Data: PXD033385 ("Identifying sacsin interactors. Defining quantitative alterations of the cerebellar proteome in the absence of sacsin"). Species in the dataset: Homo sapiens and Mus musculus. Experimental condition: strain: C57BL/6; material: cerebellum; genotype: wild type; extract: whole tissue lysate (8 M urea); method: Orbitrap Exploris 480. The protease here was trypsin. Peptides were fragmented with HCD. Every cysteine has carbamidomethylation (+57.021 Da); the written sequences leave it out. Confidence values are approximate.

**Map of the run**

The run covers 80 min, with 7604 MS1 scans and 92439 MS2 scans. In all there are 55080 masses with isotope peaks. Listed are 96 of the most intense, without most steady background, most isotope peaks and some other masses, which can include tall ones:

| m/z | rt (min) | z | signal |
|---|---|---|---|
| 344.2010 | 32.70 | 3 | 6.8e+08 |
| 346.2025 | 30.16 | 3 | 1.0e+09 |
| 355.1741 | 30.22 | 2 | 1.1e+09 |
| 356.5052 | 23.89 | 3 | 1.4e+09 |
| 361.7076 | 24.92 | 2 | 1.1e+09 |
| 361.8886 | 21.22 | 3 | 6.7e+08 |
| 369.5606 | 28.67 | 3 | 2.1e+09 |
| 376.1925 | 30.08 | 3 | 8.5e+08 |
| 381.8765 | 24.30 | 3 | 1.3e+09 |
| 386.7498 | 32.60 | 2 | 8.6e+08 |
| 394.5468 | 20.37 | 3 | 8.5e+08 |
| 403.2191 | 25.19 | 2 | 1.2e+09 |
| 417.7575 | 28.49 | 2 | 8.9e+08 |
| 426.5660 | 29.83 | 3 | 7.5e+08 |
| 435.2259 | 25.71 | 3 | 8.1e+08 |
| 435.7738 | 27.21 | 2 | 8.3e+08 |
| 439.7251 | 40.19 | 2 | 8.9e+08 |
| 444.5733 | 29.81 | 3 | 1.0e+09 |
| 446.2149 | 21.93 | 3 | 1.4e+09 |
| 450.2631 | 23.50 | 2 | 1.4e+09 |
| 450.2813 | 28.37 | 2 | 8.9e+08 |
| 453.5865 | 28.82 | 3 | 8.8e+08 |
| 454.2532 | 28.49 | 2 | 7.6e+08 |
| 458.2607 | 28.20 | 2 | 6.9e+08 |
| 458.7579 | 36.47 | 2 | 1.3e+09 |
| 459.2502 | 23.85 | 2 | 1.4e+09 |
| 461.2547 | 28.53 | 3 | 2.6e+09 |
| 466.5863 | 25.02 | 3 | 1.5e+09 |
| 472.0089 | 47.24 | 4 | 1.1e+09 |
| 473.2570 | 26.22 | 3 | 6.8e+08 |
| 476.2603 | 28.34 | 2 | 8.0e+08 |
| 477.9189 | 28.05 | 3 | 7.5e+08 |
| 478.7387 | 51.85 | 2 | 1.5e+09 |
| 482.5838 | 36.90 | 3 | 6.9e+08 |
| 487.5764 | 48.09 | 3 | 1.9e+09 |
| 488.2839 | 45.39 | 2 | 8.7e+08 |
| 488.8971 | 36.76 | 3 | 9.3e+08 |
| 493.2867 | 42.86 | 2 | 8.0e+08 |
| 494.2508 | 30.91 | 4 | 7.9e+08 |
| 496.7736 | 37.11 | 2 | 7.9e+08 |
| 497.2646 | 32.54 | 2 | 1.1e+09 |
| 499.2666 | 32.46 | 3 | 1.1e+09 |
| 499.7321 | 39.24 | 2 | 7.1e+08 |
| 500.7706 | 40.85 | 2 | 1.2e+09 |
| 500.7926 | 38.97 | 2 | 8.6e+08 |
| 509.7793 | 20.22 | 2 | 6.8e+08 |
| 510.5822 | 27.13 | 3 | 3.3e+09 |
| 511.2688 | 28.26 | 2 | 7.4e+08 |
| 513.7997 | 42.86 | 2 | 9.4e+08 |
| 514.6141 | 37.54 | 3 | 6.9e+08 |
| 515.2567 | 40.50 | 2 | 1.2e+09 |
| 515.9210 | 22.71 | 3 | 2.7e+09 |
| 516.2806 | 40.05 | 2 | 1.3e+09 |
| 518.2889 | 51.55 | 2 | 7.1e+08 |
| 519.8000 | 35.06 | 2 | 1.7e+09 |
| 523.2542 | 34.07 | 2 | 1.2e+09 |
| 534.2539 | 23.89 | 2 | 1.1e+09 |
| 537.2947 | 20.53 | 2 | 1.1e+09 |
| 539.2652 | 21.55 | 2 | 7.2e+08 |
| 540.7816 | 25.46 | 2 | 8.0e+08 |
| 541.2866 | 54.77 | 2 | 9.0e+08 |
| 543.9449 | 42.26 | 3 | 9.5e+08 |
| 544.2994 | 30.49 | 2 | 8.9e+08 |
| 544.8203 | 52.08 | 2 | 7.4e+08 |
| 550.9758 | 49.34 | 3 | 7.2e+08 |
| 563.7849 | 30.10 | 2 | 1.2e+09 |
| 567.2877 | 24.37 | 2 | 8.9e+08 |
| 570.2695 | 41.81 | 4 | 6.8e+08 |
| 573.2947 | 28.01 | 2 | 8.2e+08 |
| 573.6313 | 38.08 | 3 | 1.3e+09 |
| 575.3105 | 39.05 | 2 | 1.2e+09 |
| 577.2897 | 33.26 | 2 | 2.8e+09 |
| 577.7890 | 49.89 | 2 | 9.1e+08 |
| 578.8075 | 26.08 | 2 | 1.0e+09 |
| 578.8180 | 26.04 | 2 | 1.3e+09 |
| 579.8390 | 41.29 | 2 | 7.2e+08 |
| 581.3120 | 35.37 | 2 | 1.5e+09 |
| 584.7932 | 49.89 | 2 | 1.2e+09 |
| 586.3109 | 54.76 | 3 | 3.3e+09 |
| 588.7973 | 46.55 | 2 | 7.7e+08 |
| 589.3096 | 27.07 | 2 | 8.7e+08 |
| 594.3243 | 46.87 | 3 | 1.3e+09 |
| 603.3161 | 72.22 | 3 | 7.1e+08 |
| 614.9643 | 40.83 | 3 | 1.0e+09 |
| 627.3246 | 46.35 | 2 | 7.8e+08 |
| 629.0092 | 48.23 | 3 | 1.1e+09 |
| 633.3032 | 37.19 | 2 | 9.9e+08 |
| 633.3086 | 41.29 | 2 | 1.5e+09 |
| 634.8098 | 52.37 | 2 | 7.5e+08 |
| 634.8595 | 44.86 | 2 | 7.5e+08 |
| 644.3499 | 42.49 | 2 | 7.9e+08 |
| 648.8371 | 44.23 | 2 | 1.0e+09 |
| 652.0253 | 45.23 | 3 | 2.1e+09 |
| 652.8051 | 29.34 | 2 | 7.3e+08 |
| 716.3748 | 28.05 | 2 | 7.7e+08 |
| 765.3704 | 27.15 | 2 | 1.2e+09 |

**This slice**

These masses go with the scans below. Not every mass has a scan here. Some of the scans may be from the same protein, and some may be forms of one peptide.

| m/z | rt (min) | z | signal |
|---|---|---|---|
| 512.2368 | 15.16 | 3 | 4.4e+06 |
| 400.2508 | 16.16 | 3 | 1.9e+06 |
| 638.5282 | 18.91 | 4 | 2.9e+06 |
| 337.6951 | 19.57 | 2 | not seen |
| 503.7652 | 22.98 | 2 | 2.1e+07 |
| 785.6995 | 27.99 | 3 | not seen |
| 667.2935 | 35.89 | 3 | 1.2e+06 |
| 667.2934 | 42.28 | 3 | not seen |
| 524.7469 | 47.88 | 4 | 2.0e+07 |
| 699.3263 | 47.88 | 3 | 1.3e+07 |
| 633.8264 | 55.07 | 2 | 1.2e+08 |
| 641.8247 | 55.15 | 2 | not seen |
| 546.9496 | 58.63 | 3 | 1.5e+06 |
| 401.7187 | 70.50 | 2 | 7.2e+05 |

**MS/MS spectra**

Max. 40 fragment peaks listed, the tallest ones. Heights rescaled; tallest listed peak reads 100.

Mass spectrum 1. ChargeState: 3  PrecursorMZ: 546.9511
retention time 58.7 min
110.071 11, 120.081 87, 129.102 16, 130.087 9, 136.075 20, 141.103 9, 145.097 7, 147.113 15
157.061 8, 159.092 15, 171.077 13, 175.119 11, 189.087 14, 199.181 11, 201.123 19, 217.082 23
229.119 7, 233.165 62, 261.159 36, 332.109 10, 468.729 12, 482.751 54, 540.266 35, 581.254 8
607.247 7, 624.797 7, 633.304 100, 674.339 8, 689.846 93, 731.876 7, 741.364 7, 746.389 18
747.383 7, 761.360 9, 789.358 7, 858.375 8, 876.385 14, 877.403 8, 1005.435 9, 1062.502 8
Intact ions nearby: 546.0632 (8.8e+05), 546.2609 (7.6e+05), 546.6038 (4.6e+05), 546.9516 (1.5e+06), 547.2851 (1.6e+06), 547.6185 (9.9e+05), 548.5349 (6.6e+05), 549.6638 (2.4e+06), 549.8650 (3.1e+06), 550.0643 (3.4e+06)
Explained peaks: 175.119 (y_1), 482.751 (y_8++), 540.266 (y_9++), 633.304 (y_10++), 689.846 (y_11++), 746.389 (y_12++), 261.159 (b_2), 1062.502 (y_9-NH3), 624.797 (y_10-NH3++), 233.165 (a_2), 189.087 (internal DT-CO), 217.082 (internal DT), 120.081 (immonium F), 159.092 (immonium W)
ID: FLIWDTAGQERFR
Match confidence: 0.99

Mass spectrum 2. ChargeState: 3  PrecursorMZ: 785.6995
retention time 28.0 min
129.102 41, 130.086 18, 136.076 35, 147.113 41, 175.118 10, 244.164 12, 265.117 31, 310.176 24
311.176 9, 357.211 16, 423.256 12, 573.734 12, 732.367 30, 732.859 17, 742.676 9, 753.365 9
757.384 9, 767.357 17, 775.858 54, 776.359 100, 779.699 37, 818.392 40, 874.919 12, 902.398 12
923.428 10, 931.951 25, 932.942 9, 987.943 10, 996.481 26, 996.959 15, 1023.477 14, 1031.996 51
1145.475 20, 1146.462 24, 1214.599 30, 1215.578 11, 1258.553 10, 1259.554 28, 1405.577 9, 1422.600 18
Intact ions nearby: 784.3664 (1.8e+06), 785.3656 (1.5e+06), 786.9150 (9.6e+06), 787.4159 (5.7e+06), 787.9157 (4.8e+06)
Explained peaks: 147.113 (y_1), 732.367 (y_12++), 818.392 (y_14++), 874.919 (y_15++), 931.951 (y_16++), 996.481 (y_17++), 1031.996 (y_18++), 129.102 (y_1-H2O), 130.086 (y_1-NH3), 923.428 (y_16-NH3++), 987.943 (y_17-NH3++), 1023.477 (y_18-NH3++), 265.117 (a_2), 779.699 (parent-H2O+++), 136.076 (immonium Y)
ID: EYAENIGDGRSPEFRETEQK
Match confidence: 0.90

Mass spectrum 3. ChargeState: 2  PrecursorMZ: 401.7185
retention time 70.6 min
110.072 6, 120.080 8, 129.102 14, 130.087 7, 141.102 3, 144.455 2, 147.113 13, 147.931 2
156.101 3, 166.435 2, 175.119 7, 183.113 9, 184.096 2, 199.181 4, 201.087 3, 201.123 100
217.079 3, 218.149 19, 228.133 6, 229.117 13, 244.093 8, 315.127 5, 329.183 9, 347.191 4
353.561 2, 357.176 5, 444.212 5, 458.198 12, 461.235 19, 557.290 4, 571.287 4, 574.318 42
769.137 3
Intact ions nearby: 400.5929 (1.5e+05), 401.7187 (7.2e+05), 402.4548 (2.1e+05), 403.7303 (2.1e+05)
Explained peaks: 147.113 (y_1), 218.149 (y_2), 347.191 (y_3), 461.235 (y_4), 574.318 (y_5), 229.117 (b_2), 129.102 (y_1-H2O), 130.087 (y_1-NH3), 329.183 (y_3-H2O), 444.212 (y_4-NH3), 557.290 (y_5-NH3), 201.123 (a_2), 201.087 (internal EA), 228.133 (internal LN), 244.093 (internal NE), 315.127 (internal NEA), 357.176 (internal LNE)
ID: DLLNEAK
Match confidence: 0.98

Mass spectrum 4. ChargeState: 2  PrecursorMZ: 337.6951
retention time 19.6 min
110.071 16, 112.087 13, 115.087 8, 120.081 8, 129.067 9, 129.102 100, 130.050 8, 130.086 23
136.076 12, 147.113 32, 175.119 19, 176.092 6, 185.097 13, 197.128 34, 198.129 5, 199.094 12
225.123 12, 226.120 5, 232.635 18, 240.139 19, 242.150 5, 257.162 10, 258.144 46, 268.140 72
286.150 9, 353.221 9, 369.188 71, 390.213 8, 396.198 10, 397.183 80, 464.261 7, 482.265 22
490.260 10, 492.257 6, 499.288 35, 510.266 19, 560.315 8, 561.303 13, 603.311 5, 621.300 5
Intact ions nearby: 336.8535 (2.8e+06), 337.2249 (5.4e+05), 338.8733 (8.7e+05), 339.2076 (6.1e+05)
Explained peaks: none
ID: not identified

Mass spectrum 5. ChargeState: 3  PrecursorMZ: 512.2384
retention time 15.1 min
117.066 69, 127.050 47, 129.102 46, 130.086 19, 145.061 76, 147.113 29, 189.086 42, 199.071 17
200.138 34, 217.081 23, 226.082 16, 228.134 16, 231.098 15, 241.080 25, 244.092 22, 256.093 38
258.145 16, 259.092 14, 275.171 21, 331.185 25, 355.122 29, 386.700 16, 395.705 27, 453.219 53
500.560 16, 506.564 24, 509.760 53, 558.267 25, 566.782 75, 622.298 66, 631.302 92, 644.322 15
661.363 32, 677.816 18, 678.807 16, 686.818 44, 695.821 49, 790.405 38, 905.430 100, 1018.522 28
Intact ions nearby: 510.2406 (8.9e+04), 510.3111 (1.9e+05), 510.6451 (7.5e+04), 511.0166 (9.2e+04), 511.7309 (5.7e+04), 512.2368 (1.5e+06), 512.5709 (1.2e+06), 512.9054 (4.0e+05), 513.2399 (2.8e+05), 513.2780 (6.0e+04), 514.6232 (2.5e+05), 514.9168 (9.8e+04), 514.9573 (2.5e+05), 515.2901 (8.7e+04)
Explained peaks: 147.113 (y_1), 275.171 (y_2), 661.363 (y_5), 331.185 (y_5++), 790.405 (y_6), 395.705 (y_6++), 905.430 (y_7), 453.219 (y_7++), 1018.522 (y_8), 509.760 (y_8++), 566.782 (y_9++), 631.302 (y_10++), 695.821 (y_11++), 145.061 (b_2), 129.102 (y_1-H2O), 130.086 (y_1-NH3), 258.145 (y_2-NH3), 386.700 (y_6-H2O++), 558.267 (y_9-NH3++), 622.298 (y_10-H2O++), 686.818 (y_11-H2O++), 127.050 (b_2-H2O), 256.093 (b_3-H2O), 117.066 (a_2), 506.564 (parent-NH3+++), 189.086 (internal SE-CO), 199.071 (internal SE-H2O), 200.138 (internal NL-CO), 217.081 (internal SE), 226.082 (internal EN-H2O), 228.134 (internal NL), 231.098 (internal ET), 241.080 (internal EE-H2O), 244.092 (internal EN), 259.092 (internal EE)
ID: GSEENLDETREQK
Match confidence: 0.99

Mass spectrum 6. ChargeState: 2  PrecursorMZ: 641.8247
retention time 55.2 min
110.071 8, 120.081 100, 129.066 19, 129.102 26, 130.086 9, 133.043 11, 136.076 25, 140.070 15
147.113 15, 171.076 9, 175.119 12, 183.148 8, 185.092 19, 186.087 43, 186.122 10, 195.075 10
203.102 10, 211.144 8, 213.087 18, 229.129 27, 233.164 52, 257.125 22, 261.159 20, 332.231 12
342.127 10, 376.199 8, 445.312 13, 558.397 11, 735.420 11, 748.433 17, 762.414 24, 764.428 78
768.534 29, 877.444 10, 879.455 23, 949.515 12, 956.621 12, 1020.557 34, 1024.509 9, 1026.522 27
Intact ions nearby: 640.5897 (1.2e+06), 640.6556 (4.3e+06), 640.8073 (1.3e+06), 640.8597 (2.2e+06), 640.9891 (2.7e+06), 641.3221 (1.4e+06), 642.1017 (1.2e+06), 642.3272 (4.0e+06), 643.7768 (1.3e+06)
Explained peaks: 175.119 (y_1), 764.428 (y_6), 879.455 (y_7), 1026.522 (y_8), 129.066 (b_2), 186.087 (b_3), 257.125 (b_4), 229.129 (a_4), 120.081 (immonium F), 136.076 (immonium Y)
ID: AGGAFDP[+15.9949]YTLVR
Match confidence: 0.70

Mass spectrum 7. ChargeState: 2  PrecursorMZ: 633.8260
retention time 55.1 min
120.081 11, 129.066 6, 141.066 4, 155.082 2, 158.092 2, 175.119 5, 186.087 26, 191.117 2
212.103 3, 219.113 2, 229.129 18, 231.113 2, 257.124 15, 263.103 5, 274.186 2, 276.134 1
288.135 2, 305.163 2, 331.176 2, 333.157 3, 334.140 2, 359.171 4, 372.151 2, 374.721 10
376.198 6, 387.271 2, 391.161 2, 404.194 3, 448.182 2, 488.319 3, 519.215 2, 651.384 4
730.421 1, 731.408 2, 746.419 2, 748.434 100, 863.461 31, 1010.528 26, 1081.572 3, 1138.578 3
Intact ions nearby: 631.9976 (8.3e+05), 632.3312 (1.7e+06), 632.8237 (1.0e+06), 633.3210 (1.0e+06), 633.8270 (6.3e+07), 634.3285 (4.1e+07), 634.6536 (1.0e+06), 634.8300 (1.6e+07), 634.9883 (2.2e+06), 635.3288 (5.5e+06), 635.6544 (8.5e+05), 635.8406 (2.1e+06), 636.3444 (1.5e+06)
Explained peaks: 175.119 (y_1), 274.186 (y_2), 387.271 (y_3), 488.319 (y_4), 651.384 (y_5), 748.434 (y_6), 374.721 (y_6++), 863.461 (y_7), 1010.528 (y_8), 1081.572 (y_9), 1138.578 (y_10), 129.066 (b_2), 186.087 (b_3), 257.124 (b_4), 404.194 (b_5), 519.215 (b_6), 730.421 (y_6-H2O), 731.408 (y_6-NH3), 158.092 (a_3), 229.129 (a_4), 376.198 (a_5), 191.117 (internal AF-CO), 219.113 (internal AF), 263.103 (internal FD), 276.134 (internal GAF), 333.157 (internal GGAF), 334.140 (internal AFD), 391.161 (internal GAFD), 120.081 (immonium F)
ID: AGGAFDPYTLVR
Match confidence: 0.99

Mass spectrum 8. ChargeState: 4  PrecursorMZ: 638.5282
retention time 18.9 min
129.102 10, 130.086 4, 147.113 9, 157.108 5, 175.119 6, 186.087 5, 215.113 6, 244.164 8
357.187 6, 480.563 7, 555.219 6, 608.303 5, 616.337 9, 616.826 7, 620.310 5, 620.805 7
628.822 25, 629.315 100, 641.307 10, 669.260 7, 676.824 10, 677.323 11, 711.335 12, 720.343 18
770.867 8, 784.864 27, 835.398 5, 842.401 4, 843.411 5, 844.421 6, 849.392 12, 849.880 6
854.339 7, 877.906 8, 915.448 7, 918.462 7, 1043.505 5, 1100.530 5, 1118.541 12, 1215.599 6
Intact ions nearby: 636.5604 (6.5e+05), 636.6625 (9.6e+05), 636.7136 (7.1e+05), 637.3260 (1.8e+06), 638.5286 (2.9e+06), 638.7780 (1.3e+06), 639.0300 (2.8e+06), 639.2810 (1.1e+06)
Explained peaks: 147.113 (y_1), 244.164 (y_2), 555.219 (y_5), 669.260 (y_6), 854.339 (y_8), 641.307 (b_11++), 676.824 (b_12++), 720.343 (b_13++), 480.563 (b_13+++), 784.864 (b_14++), 849.392 (b_15++), 877.906 (b_16++), 129.102 (y_1-H2O), 130.086 (y_1-NH3), 711.335 (b_13-H2O++), 677.323 (b_12++ iso1)
ID: TRWLHSGRGDDASEEGQNGSS[+79.9663]PK
Match confidence: 0.65
Could also be: TRWLHSGRGDDASEEGQNGS[+79.9663]SPK (0.20)
The doubt is over which residue is modified.

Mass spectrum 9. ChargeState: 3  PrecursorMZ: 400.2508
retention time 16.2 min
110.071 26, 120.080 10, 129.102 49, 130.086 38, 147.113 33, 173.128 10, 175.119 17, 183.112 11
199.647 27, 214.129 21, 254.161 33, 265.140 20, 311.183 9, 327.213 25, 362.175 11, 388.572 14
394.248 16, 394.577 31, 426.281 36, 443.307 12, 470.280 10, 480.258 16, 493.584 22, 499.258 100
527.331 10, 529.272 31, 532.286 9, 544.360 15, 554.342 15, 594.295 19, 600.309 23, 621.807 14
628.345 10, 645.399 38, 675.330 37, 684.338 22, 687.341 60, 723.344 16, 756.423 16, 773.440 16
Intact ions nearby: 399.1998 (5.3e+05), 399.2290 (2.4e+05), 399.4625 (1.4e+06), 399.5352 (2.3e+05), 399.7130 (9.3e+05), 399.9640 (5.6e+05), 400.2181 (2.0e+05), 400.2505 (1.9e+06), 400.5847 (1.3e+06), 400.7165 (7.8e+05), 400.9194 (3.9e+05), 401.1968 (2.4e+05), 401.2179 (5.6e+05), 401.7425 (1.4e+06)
Explained peaks: 147.113 (y_1), 544.360 (y_4), 645.399 (y_5), 214.129 (b_2), 327.213 (b_3), 426.281 (b_4), 554.342 (b_5), 470.280 (b_8++), 129.102 (y_1-H2O), 130.086 (y_1-NH3), 527.331 (y_4-NH3), 394.248 (parent-H2O+++), 394.577 (parent-NH3+++)
ID: GRLVQTQRLK
Match confidence: 0.99

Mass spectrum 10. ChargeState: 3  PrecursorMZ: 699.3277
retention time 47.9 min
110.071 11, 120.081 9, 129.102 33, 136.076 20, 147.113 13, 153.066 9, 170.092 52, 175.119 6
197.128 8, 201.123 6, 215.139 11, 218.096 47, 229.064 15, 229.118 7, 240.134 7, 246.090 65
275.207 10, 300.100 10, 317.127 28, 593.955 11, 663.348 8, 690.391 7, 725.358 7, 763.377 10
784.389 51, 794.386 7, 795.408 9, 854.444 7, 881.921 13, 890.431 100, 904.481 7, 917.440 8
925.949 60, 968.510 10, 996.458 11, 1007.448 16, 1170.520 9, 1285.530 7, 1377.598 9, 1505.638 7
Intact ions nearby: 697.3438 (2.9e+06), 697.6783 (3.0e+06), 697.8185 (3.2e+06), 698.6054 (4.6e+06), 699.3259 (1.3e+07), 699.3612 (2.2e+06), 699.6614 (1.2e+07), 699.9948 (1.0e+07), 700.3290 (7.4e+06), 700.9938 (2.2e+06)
Explained peaks: 147.113 (y_1), 275.207 (y_2), 663.348 (y_5), 794.386 (y_6), 1170.520 (y_9), 784.389 (y_12++), 890.431 (y_14++), 593.955 (y_14+++), 925.949 (y_15++), 246.090 (b_2), 317.127 (b_3), 129.102 (y_1-H2O), 881.921 (y_14-NH3++), 917.440 (y_15-NH3++), 229.064 (b_2-NH3), 300.100 (b_3-NH3), 218.096 (a_2), 201.123 (internal DL-CO), 229.118 (internal DL), 725.358 (internal PDLRQD), 120.081 (immonium F)
ID: NMAPDLRQDFNMMEQKK
Match confidence: 0.99

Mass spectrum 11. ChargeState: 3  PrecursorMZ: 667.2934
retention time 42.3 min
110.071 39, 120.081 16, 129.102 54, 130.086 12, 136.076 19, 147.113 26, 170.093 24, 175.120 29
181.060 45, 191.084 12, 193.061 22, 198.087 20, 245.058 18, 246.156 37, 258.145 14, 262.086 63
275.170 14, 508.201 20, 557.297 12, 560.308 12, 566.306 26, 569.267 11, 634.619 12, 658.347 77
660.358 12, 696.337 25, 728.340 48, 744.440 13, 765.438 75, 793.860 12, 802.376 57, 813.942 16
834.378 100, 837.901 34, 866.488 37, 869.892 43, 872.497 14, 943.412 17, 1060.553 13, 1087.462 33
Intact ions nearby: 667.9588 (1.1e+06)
Explained peaks: 147.113 (y_1), 275.170 (y_2), 943.412 (y_7), 728.340 (y_11++), 834.378 (y_13++), 869.892 (y_14++), 262.086 (b_2), 129.102 (y_1-H2O), 130.086 (y_1-NH3), 258.145 (y_2-NH3), 696.337 (y_11-CH4SO++), 802.376 (y_13-CH4SO++), 837.901 (y_14-CH4SO++), 198.087 (b_2-CH4SO), 245.058 (b_2-NH3), 120.081 (immonium F)
ID: NM[+15.9949]APDLRQDFNM[+15.9949]MEQK
Match confidence: 0.50
Could also be: NM[+15.9949]APDLRQDFNMM[+15.9949]EQK (0.40)
The doubt is over which residue is modified.

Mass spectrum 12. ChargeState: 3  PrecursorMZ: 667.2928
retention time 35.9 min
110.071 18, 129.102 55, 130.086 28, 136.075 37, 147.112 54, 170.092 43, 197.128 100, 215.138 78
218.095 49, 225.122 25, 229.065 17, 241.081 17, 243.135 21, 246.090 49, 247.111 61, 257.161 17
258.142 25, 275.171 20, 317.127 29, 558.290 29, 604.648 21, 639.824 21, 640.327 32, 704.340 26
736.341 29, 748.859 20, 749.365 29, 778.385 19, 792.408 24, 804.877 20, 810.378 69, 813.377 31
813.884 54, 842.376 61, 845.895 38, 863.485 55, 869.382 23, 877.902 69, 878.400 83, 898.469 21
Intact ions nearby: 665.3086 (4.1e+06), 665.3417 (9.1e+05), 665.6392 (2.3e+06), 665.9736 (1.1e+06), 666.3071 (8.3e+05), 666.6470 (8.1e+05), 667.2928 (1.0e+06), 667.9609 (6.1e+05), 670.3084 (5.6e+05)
Compared with scan 10, the neutral mass is about 96.10 Da lighter. Shared peaks include that scan's b_2, b_3 and y_1. Shifted by that mass, divided by the ion's charge: that scan's y_12++ to 736.341 (y_11++ here), y_14++ to 842.376 (y_13++ here), y_15++ to 877.902 (y_14++ here).
Explained peaks: 147.112 (y_1), 275.171 (y_2), 736.341 (y_11++), 842.376 (y_13++), 877.902 (y_14++), 246.090 (b_2), 317.127 (b_3), 129.102 (y_1-H2O), 130.086 (y_1-NH3), 257.161 (y_2-H2O), 258.142 (y_2-NH3), 704.340 (y_11-CH4SO++), 810.378 (y_13-CH4SO++), 845.895 (y_14-CH4SO++), 869.382 (y_14-NH3++), 229.065 (b_2-NH3), 218.095 (a_2), 878.400 (y_14++ iso1)
ID: NMAPDLRQDFNM[+15.9949]M[+15.9949]EQK
Match confidence: 0.90

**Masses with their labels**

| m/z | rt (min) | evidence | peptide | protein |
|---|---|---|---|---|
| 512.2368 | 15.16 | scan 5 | GSEENLDETREQK | Add1 |
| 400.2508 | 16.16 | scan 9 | GRLVQTQRLK | Atp6v1e1 (or a close relative) |
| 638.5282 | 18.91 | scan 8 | TRWLHSGRGDDASEEGQNGSS[+79.9663]PK (site uncertain) | Add1 |
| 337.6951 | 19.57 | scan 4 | unassigned | - |
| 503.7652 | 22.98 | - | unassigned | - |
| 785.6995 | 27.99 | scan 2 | EYAENIGDGRSPEFRETEQK | Ctnnbl1 |
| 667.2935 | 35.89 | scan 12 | NMAPDLRQDFNM[+15.9949]M[+15.9949]EQK | Add1 |
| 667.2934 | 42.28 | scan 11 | NM[+15.9949]APDLRQDFNM[+15.9949]MEQK (site uncertain) | Add1 |
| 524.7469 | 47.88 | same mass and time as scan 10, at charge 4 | NMAPDLRQDFNMMEQKK | Add1 |
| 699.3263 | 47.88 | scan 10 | NMAPDLRQDFNMMEQKK | Add1 |
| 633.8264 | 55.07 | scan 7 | AGGAFDPYTLVR | Syngr1 |
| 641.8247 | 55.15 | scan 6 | AGGAFDP[+15.9949]YTLVR (uncertain) | Syngr1, if the peptide is right |
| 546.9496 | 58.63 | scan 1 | FLIWDTAGQERFR | Rab22a |
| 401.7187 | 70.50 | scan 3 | DLLNEAK | Atp6v1e1 (or a close relative) |

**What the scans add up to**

- Scans 3 and 9: 2 peptides of V-type proton ATPase subunit E 1 (Atp6v1e1, P50518). These scans cover residues 43-52 and 93-99 of its 226 residues. Each could also come from a close relative.
- Scans 5, 8, 10, 11 and 12: 4 peptides of Alpha-adducin (Add1, Q9QYC0). These scans cover residues 40-56, 445-467 and 585-597 of its 735 residues.